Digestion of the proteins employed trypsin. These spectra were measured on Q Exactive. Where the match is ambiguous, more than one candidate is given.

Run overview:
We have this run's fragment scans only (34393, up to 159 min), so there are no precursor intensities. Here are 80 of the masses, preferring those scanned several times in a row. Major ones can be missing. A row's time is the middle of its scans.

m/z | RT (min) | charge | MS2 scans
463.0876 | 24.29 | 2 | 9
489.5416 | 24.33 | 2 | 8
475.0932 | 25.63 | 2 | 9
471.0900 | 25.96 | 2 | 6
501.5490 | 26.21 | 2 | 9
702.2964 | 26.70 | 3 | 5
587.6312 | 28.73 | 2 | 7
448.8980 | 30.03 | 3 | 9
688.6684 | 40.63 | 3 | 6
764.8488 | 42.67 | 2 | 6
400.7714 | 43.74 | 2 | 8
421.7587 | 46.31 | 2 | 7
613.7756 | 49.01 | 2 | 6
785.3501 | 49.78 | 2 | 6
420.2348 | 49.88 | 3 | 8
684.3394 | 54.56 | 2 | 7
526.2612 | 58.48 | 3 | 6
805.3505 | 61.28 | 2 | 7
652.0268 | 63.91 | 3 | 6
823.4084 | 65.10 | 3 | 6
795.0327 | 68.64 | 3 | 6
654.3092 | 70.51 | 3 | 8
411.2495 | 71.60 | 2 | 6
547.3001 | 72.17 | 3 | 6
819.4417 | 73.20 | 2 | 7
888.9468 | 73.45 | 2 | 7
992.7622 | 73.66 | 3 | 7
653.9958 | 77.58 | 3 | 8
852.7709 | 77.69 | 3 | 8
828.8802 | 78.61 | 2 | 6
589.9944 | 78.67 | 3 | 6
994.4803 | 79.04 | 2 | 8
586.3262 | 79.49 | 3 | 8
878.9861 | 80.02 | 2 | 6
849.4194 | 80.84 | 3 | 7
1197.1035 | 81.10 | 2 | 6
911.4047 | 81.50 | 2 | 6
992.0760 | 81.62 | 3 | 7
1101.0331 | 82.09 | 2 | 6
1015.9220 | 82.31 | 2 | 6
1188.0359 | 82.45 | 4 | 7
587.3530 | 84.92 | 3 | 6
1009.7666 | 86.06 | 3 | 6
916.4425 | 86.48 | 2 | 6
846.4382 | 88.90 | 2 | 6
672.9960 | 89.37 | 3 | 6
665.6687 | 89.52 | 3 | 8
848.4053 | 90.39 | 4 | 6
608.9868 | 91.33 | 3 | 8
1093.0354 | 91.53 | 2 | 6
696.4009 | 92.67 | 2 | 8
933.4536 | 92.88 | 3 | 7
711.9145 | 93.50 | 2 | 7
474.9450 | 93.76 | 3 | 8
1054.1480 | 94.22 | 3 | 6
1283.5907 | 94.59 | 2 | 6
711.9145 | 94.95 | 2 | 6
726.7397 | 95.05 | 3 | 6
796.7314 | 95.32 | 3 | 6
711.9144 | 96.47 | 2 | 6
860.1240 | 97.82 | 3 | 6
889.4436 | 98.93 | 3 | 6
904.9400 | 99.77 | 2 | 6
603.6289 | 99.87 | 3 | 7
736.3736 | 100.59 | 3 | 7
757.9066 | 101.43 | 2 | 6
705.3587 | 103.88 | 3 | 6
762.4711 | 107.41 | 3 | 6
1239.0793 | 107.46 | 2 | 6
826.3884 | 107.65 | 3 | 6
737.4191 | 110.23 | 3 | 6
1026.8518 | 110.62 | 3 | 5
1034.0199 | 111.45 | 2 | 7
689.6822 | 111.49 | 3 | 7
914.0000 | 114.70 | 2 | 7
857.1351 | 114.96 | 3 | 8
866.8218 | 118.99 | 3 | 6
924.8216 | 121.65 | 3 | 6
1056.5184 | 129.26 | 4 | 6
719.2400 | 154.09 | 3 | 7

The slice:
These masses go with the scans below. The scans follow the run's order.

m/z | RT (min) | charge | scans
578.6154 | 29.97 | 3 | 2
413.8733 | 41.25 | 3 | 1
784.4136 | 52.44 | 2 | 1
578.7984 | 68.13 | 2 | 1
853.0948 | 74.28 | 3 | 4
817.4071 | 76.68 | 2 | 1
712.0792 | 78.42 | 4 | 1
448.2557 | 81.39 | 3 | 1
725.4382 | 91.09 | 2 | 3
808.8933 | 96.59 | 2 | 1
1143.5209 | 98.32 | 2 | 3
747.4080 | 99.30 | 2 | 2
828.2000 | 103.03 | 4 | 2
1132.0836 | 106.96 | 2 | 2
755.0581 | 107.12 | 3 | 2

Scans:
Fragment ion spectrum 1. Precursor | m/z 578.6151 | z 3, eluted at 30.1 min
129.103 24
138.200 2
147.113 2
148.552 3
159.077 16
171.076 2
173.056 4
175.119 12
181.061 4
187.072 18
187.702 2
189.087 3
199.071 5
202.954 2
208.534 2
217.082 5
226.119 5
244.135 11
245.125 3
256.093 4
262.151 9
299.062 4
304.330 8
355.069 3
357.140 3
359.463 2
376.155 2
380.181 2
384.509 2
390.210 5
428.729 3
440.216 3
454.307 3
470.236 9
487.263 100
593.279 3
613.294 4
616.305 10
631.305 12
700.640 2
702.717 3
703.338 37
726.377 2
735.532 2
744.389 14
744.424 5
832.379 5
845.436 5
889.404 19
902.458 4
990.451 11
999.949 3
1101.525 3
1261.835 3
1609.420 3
First choice: KVDNSSLTGESEPQSR
Confidence in the match: firm, 99%
Fragment matches: 159.077: int TG, 175.119: y1, 187.072: int GE, 189.087: int ES-CO, 199.071: int ES-H2O, 217.082: int ES, 226.119: int PQ, 244.135: y4(2+), 245.125: y2-NH3, 262.151: y2, 390.210: y3, 440.216: b4-NH3, 470.236: y4-NH3, 487.263: y4, 613.294: b6-H2O, 616.305: y5, 631.305: b6, 703.338: y6, 726.377: b7-H2O, 744.389: b7, 832.379: y7, 845.436: b8, 889.404: y8, 902.458: b9, 990.451: y9

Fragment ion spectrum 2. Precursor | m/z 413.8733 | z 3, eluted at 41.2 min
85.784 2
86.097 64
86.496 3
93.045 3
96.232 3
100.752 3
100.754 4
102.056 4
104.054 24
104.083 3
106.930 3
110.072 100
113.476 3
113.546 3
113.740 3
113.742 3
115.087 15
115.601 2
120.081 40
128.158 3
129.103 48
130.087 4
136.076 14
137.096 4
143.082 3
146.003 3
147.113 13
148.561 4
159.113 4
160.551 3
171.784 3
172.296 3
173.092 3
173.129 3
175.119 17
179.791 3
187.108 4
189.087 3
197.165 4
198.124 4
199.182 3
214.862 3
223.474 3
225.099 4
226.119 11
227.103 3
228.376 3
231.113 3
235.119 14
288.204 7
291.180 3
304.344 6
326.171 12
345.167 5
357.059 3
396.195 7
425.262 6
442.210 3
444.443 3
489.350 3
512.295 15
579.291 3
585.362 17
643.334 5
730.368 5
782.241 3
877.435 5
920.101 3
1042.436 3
First choice: HPQFSMSHLR
Confidence in the match: firm, 99%
Fragment matches: 86.097: imm(L/I), 104.054: imm(M), 110.072: imm(H), 120.081: imm(F), 175.119: y1, 198.124: int PQ-CO, 225.099: int SH, 226.119: int PQ, 235.119: b2, 288.204: y2, 345.167: b3-H2O, 425.262: y3, 512.295: y4, 643.334: y5, 730.368: y6, 877.435: y7

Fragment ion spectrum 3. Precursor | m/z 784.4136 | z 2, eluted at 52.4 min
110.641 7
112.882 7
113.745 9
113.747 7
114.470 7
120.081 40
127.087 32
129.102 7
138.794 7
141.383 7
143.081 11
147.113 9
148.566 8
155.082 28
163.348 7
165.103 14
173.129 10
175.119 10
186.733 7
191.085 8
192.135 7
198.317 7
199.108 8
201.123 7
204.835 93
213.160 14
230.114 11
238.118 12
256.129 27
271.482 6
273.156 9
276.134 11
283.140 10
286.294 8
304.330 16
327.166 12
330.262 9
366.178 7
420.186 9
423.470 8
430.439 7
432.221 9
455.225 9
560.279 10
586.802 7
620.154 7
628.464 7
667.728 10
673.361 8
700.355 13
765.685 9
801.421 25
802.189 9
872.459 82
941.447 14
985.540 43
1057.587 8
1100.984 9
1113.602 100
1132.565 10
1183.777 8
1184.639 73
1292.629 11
First choice: GPTQAGAIAQLQQER
Confidence in the match: firm, 99%
Fragment matches: 127.087: a2, 155.082: b2, 175.119: y1, 199.108: int PT, 230.114: int TQ, 238.118: b3-H2O, 256.129: b3, 327.166: int PTQ, 366.178: b4-H2O, 432.221: y3, 455.225: b5, 560.279: y4, 673.361: y5, 801.421: y6, 872.459: y7, 985.540: y8, 1113.602: y10, 1184.639: y11

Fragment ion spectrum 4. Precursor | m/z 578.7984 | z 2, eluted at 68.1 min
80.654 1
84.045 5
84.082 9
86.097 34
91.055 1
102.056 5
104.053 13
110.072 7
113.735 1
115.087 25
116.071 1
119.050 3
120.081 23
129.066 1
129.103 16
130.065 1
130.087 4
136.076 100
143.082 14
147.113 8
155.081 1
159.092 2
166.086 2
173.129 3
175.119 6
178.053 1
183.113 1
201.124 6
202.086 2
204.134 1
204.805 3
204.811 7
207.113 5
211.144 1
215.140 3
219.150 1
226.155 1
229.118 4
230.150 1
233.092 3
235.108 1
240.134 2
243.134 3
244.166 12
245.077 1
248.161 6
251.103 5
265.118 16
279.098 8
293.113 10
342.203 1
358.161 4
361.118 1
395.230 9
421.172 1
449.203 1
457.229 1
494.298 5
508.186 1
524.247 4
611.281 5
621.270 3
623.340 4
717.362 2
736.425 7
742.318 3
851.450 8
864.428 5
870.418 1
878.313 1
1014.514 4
First choice: AAYDIEVFTK
Confidence in the match: firm, 99%
Fragment matches: 84.045: imm(E-H2O), 84.082: imm(K-NH3), 86.097: imm(L/I), 102.056: imm(E), 115.087: a2, 120.081: imm(F), 129.103: y1-H2O, 130.087: y1-NH3, 136.076: imm(Y), 143.082: b2, 147.113: y1, 201.124: int DI-CO, 207.113: int AY-CO, 215.140: int IE-CO, 229.118: int DI, 230.150: y2-H2O, 235.108: int AY, 243.134: int IE, 248.161: y2, 251.103: int YD-CO, 279.098: int YD, 342.203: int IEV, 358.161: int DIE, 395.230: y3, 421.172: b4, 457.229: int DIEV, 494.298: y4, 623.340: y5, 736.425: y6, 851.450: y7, 1014.514: y8

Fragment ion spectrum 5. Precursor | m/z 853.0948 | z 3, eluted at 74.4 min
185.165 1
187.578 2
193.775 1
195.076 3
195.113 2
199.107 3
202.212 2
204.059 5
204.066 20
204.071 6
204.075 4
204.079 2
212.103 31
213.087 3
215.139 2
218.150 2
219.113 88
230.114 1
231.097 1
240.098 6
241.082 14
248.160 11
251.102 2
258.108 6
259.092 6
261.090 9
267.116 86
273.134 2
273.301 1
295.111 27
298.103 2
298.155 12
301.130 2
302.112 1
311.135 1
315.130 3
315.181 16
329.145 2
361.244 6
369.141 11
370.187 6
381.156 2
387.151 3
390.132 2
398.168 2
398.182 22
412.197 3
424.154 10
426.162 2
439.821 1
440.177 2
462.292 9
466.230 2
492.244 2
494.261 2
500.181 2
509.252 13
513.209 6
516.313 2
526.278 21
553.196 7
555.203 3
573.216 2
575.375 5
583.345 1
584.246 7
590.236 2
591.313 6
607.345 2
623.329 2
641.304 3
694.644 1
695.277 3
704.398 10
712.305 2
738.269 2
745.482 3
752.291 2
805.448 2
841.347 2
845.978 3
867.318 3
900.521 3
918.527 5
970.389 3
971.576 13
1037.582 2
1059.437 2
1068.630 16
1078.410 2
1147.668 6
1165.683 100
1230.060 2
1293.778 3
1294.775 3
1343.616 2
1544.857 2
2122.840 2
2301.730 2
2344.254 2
First choice: YMEEQADPNWKPPPEAVITLTK
Confidence in the match: firm, 99%
Fragment matches: 195.113: int PP, 212.103: int PN, 213.087: int DP, 215.139: int IT, 230.114: int EQ-CO, 231.097: int EE-CO, 240.098: int EQ-H2O, 241.082: int EE-H2O, 248.160: y2, 258.108: int EQ, 259.092: int EE, 261.090: int ME, 267.116: a2, 273.134: int NW-CO, 295.111: b2, 301.130: int NW, 311.135: int EQA-H2O, 315.130: int QAD, 315.181: int WK, 329.145: int EQA, 361.244: y3, 369.141: int EEQ-H2O, 387.151: int EEQ, 390.132: int MEE, 398.168: int ADPN, 398.182: int PNW, 424.154: b3, 462.292: y4, 492.244: int PPPEA, 494.261: int PPEAV, 513.209: int DPNW, 526.278: int PNWK, 553.196: b4, 575.375: y5, 583.345: y11(2+), 591.313: int PPPEAV, 607.345: int PPEAVI, 623.329: int PNWKP, 745.482: y7, 752.291: b6, 845.978: y15(2+), 867.318: b7, 971.576: y9, 1068.630: y10, 1078.410: b9, 1147.668: y11-H2O, 1165.683: y11, 1293.778: y12, 1294.775: y12+i

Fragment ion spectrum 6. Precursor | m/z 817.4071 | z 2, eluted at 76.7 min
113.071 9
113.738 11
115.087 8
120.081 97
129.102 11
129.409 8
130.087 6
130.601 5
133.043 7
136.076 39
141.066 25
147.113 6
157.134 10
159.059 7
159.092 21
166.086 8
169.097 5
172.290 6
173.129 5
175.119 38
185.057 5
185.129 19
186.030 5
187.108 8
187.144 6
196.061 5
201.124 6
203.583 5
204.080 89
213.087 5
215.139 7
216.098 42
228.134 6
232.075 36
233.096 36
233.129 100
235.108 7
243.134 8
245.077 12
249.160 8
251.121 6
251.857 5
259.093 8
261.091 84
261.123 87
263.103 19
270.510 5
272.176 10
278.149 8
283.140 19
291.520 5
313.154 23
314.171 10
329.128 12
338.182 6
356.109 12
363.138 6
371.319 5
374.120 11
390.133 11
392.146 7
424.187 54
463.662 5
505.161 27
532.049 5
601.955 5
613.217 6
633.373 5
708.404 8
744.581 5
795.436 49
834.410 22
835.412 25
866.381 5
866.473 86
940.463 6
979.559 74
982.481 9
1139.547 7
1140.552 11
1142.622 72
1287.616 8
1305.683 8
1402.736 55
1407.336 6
First choice: C[Carbamidomethyl]APYYLASSAVLYR
Confidence in the match: firm, 99%
Fragment matches: 133.043: a1, 136.076: imm(Y), 175.119: y1, 204.080: a2, 232.075: b2, 329.128: b3, 338.182: y2, 424.187: int PYY, 708.404: y6, 795.436: y7, 866.473: y8, 979.559: y9, 1142.622: y10, 1305.683: y11, 1402.736: y12

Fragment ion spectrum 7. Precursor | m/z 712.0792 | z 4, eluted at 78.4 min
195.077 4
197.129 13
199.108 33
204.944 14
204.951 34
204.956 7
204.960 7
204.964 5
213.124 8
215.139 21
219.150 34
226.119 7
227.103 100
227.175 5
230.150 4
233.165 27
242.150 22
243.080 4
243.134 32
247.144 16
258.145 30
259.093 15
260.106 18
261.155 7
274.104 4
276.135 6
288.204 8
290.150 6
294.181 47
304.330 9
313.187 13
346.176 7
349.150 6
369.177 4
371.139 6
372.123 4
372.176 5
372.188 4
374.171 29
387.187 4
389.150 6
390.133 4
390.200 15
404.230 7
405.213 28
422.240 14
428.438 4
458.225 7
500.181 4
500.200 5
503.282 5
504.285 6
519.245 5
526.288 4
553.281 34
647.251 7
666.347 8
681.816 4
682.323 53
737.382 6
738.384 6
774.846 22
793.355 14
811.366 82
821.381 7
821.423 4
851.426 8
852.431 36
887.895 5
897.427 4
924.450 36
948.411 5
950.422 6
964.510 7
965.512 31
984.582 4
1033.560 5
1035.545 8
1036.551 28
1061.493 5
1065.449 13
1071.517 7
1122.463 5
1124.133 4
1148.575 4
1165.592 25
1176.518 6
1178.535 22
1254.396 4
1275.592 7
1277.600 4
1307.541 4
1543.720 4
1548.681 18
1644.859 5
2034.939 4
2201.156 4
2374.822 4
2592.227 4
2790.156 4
First choice: AAVANSC[Carbamidomethyl]HHLDVSGEPEFLEEMQFK
Confidence in the match: firm, 99%
Fragment matches: 242.150: b3, 274.104: int SGE, 294.181: y2, 313.187: b4, 371.139: int EMQ-H2O, 372.123: int EEM-H2O, 372.176: int LEE, 372.188: int VANS, 374.171: int PEF, 389.150: int EMQ, 390.133: int EEM, 404.230: y3-H2O, 405.213: y3-NH3, 422.240: y3, 519.245: int EFLE, 553.281: y4, 681.816: b13(2+), 682.323: y5, 774.846: b15(2+), 887.895: b17(2+), 924.450: y7, 948.411: b9, 1061.493: b10, 1071.517: y8, 1176.518: b11, 1275.592: b12, 1548.681: b15, 2034.939: b19
Another precursor seems to contribute: SGLEALNAYLENK/2 at m/z 711.37, with 258.145: b3, 261.155: y2, 387.187: b4, 390.200: y3, 458.225: b5, 503.282: y4, 666.347: y5, 737.382: y6, 851.426: y7, 964.510: y8, 1035.545: y9

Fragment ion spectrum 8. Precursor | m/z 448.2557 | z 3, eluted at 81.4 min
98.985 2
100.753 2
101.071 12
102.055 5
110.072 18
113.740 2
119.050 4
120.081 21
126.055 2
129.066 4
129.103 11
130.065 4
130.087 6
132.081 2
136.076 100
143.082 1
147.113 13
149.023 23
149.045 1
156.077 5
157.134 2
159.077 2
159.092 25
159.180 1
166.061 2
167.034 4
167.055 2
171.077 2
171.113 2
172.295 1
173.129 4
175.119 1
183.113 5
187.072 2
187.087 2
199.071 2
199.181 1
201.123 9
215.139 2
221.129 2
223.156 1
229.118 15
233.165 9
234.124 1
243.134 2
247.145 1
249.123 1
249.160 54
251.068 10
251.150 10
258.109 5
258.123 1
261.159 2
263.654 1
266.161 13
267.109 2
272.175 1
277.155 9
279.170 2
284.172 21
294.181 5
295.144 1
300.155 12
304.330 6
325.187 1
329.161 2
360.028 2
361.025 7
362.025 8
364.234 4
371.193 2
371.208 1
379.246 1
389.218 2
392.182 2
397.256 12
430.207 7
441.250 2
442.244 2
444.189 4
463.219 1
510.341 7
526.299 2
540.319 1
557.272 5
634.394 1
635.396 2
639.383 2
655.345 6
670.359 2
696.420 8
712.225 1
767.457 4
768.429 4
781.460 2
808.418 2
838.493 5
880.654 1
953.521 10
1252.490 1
First choice: LYIDAAWIIHK
Confidence in the match: firm, 99%
Fragment matches: 110.072: imm(H), 129.103: y1-H2O, 130.087: y1-NH3, 136.076: imm(Y), 143.082: int AA, 147.113: y1, 159.077: int DA-CO, 159.092: imm(W), 187.072: int DA, 201.123: int ID-CO, 223.156: int IH-CO, 229.118: int ID, 249.160: a2, 251.150: int IH, 258.109: int DAA, 258.123: int AW, 266.161: y2-H2O, 277.155: b2, 284.172: y2, 300.155: int IDA, 329.161: int AAW, 364.234: int IIH, 371.193: int IDAA, 371.208: int AWI, 379.246: y3-H2O, 392.182: int YID, 397.256: y3, 442.244: int AAWI, 444.189: int DAAW, 463.219: int YIDA, 510.341: y4, 696.420: y5, 767.457: y6, 838.493: y7, 953.521: y8

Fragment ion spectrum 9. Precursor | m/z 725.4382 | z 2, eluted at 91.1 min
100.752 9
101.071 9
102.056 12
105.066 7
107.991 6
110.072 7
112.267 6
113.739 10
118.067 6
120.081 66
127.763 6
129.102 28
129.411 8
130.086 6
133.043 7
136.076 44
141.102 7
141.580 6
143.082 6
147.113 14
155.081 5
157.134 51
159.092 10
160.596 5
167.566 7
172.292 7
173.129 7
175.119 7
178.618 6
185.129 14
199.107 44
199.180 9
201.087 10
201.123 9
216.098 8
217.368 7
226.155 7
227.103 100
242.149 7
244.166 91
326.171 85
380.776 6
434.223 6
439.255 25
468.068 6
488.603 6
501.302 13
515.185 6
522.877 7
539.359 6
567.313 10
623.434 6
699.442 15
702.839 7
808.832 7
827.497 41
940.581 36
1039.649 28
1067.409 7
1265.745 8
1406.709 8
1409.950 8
First choice: AIPEVIQVVSGLPK
Confidence in the match: firm, 99%
Fragment matches: 101.071: imm(Q), 102.056: imm(E), 129.102: y1-H2O, 130.086: y1-NH3, 147.113: y1, 157.134: a2, 185.129: b2, 226.155: y2-H2O, 244.166: y2, 326.171: int PEV, 439.255: int IPEV, 501.302: y5, 567.313: int PEVIQ, 699.442: y7, 827.497: y8, 940.581: y9, 1039.649: y10, 1265.745: y12

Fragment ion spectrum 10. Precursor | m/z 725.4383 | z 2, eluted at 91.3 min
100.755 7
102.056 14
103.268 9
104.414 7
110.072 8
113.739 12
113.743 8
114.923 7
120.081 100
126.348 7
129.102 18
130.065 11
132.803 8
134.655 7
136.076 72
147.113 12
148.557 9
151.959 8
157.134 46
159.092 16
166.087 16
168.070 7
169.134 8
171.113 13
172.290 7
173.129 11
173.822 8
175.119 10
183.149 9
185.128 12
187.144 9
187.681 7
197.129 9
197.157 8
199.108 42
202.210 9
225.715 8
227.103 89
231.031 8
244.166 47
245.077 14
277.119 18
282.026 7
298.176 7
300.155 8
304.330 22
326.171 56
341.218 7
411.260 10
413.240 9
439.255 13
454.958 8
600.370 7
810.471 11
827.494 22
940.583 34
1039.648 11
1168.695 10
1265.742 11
The same precursor as scan 9 and at about the same time. Recurring here: that scan's b2, y1, y2, y8, y9, y10 and y12.
First choice: AIPEVIQVVSGLPK
Confidence in the match: firm, 99%
Fragment matches: 102.056: imm(E), 129.102: y1-H2O, 147.113: y1, 157.134: a2, 185.128: b2, 244.166: y2, 326.171: int PEV, 341.218: y7-H2O(2+), 439.255: int IPEV, 600.370: y6, 810.471: y8-NH3, 827.494: y8, 940.583: y9, 1039.648: y10, 1168.695: y11, 1265.742: y12

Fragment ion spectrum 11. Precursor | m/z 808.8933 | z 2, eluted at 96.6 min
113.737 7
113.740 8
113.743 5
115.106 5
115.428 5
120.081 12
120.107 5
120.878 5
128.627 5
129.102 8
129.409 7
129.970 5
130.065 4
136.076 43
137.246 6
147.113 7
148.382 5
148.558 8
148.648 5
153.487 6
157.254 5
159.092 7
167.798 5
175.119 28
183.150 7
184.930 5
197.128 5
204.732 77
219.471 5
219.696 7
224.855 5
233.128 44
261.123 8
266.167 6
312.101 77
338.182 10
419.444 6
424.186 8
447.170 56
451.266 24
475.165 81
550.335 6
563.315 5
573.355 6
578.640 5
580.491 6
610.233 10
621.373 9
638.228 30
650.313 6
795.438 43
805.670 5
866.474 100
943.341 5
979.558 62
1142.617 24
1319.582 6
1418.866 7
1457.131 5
Against scan 6, this peptide measures about 17.03 Da lighter. Shared peaks include that scan's y1, y2, y7, y8, y9 and y10. Shifted by that mass: scan 6's b3 to 312.101.
First choice: C[Pyro-carbamidomethyl]APYYLASSAVLYR
Confidence in the match: fair, 70%
Other candidates: anything else, speculative, 30%
Fragment matches: 136.076: imm(Y), 175.119: y1, 233.128: int PY-CO, 261.123: int PY, 312.101: b3, 338.182: y2, 424.186: int PYY, 447.170: a4, 451.266: y3, 475.165: b4, 550.335: y4, 610.233: a5, 621.373: y5, 638.228: b5, 795.438: y7, 866.474: y8, 979.558: y9, 1142.617: y10

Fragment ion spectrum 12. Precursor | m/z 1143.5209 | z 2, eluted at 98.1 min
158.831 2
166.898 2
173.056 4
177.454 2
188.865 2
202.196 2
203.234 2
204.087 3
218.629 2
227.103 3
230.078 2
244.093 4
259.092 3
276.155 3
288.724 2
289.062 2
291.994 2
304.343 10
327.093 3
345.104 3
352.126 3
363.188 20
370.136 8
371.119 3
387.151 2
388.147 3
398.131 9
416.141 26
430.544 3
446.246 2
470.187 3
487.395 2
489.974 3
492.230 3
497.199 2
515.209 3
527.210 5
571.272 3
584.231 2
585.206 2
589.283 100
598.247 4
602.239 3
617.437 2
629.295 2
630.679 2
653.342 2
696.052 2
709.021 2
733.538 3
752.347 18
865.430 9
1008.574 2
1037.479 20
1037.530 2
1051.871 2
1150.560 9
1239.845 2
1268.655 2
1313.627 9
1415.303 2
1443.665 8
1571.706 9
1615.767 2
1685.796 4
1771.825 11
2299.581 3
First choice: DGDGAVSLEEYLGDLYPESEK
Confidence in the match: firm, 99%
Fragment matches: 173.056: b2, 227.103: int PE, 230.078: int GDG, 244.093: int DGA, 259.092: int EE, 276.155: y2, 327.093: b4-H2O, 345.104: b4, 363.188: y3, 388.147: a5, 398.131: b5-H2O, 416.141: b5, 492.230: y4, 497.199: b6-H2O, 515.209: b6, 571.272: y5-H2O, 584.231: b7-H2O, 589.283: y5, 602.239: b7, 752.347: y6, 865.430: y7, 1037.479: y9, 1150.560: y10, 1313.627: y11, 1571.706: y13, 1771.825: y15

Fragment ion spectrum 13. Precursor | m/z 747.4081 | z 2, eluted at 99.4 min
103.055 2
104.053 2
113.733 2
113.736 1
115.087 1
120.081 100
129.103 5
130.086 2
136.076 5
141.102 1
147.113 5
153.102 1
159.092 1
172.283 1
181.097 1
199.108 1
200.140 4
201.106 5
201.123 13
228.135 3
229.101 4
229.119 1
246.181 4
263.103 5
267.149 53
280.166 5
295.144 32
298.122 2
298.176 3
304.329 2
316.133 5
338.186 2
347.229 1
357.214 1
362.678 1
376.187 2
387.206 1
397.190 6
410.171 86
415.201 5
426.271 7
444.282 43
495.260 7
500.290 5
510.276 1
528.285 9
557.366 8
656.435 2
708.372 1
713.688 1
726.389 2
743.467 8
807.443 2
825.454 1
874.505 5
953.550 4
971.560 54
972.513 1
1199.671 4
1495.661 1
First choice: FFDIPMSVLPTVK
Confidence in the match: firm, 99%
Fragment matches: 104.053: imm(M), 120.081: imm(F), 129.103: y1-H2O, 130.086: y1-NH3, 147.113: y1, 181.097: int PT-H2O, 199.108: int PT, 201.106: int PM-CO, 201.123: int TV, 229.101: int PM, 229.119: int DI, 246.181: y2, 263.103: int FD, 267.149: a2, 280.166: int PTV-H2O, 295.144: b2, 298.122: int PMS-H2O, 298.176: int PTV, 316.133: int PMS, 347.229: y3, 376.187: int FDI, 410.171: b3, 415.201: int PMSV, 426.271: y4-H2O, 444.282: y4, 528.285: int PMSVL, 557.366: y5, 656.435: y6, 743.467: y7, 874.505: y8, 953.550: y9-H2O, 971.560: y9, 1199.671: y11

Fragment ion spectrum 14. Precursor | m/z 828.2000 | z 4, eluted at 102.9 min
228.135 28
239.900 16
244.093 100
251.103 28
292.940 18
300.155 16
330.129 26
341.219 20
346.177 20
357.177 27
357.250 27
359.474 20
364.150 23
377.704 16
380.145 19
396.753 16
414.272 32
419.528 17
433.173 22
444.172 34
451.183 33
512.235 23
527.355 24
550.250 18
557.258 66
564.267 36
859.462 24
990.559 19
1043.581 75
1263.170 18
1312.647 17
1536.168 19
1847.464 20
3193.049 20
First choice: AEENILSYEAVVQHELQ[Deamidated]YTRPVIVLGPLK
Confidence in the match: speculative, 30%
Other candidates: AEENILSYEAVVQ[Deamidated]HELQYTRPVIVLGPLK, speculative, 25%; anything else, tentative, 45%
Fragment matches (first sequence): 300.155: int EAV, 330.129: b3, 341.219: int NIL, 357.177: int ENI, 357.250: y3, 364.150: int YEA, 380.145: int SYE, 414.272: y4, 444.172: b4, 451.183: int SYEA, 527.355: y5, 557.258: b5

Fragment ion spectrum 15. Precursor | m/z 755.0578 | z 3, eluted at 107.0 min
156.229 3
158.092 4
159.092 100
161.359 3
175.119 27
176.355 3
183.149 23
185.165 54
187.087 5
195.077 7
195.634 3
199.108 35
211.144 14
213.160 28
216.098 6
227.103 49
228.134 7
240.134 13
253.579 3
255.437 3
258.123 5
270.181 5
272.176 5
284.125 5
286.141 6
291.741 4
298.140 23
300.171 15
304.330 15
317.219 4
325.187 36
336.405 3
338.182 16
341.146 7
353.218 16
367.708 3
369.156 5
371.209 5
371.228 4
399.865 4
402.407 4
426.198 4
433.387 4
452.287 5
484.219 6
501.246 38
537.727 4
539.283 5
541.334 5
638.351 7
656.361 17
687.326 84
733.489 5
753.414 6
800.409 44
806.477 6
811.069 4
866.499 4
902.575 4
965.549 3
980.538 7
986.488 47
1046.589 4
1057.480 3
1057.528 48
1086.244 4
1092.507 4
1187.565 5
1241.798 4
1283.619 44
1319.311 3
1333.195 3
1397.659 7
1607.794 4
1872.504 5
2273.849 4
First choice: VLGTVGEPINPEAWLWYYR
Confidence in the match: firm, 99%
Fragment matches: 158.092: y1-NH3, 159.092: imm(W), 175.119: y1, 183.149: int PI-CO, 185.165: a2, 199.108: int EP-CO, 211.144: int PI, 213.160: b2, 227.103: int EP, 228.134: int IN, 258.123: int AW, 270.181: b3, 272.176: int WL-CO, 284.125: int GEP, 286.141: int VGE, 298.140: int PEA, 300.171: int WL, 325.187: int PIN, 338.182: y2, 341.146: int NPE, 353.218: b4-H2O, 371.209: int AWL, 371.228: b4, 452.287: b5-H2O, 484.219: y3-NH3, 501.246: y3, 638.351: b7-H2O, 656.361: b7, 687.326: y4, 753.414: b8, 800.409: y5, 866.499: b9, 980.538: b10, 986.488: y6, 1057.528: y7, 1283.619: y9, 1397.659: y10, 1607.794: y12

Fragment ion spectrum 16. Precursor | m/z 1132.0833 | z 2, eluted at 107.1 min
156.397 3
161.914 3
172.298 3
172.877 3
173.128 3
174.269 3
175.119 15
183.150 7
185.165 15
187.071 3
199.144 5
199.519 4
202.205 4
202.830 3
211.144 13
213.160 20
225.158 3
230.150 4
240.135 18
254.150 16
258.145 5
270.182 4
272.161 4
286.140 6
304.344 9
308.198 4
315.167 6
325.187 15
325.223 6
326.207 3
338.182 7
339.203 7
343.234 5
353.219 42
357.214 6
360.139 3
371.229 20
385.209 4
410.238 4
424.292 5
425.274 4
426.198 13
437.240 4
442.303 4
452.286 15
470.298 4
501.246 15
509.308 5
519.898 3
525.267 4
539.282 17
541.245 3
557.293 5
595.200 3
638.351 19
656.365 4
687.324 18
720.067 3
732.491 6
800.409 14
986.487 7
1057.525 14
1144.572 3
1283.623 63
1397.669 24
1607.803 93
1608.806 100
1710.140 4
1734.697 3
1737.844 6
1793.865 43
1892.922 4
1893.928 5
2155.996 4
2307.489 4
Same neutral mass as scan 15, at another charge and at about the same time. Recurring here: scan 15's y3, y4, y5, y6, y7, y9, y10 and y12.
First choice: VLGTVGEPINPEAWLWYYR
Confidence in the match: firm, 99%
Fragment matches: 175.119: y1, 183.150: int PI-CO, 185.165: a2, 187.071: int GE, 211.144: int PI, 213.160: b2, 240.135: int GTV-H2O, 254.150: int LGT-H2O, 258.145: int GTV, 270.182: b3, 272.161: int LGT, 286.140: int VGE, 315.167: int GTVG, 325.187: int PIN, 338.182: y2, 343.234: a4, 353.219: b4-H2O, 371.229: b4, 442.303: a5, 452.286: b5-H2O, 470.298: b5, 501.246: y3, 509.308: b6-H2O, 638.351: b7-H2O, 656.365: b7, 687.324: y4, 800.409: y5, 986.487: y6, 1057.525: y7, 1283.623: y9, 1397.669: y10, 1607.803: y12, 1608.806: y12+i, 1793.865: y14, 1892.922: y15, 1893.928: y15+i

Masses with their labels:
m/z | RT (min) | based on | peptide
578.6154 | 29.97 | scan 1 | KVDNSSLTGESEPQSR
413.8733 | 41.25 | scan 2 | HPQFSMSHLR
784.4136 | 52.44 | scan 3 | GPTQAGAIAQLQQER
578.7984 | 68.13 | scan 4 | AAYDIEVFTK
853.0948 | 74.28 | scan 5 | YMEEQADPNWKPPPEAVITLTK
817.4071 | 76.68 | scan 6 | C[Carbamidomethyl]APYYLASSAVLYR
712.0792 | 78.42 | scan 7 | AAVANSC[Carbamidomethyl]HHLDVSGEPEFLEEMQFK
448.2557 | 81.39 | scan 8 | LYIDAAWIIHK
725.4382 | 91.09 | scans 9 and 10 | AIPEVIQVVSGLPK
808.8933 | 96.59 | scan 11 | C[Pyro-carbamidomethyl]APYYLASSAVLYR (uncertain)
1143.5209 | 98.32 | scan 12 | DGDGAVSLEEYLGDLYPESEK
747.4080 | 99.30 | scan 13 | FFDIPMSVLPTVK
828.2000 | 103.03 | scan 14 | AEENILSYEAVVQHELQ[Deamidated]YTRPVIVLGPLK (only a guess)
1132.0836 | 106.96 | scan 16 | VLGTVGEPINPEAWLWYYR
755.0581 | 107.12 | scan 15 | VLGTVGEPINPEAWLWYYR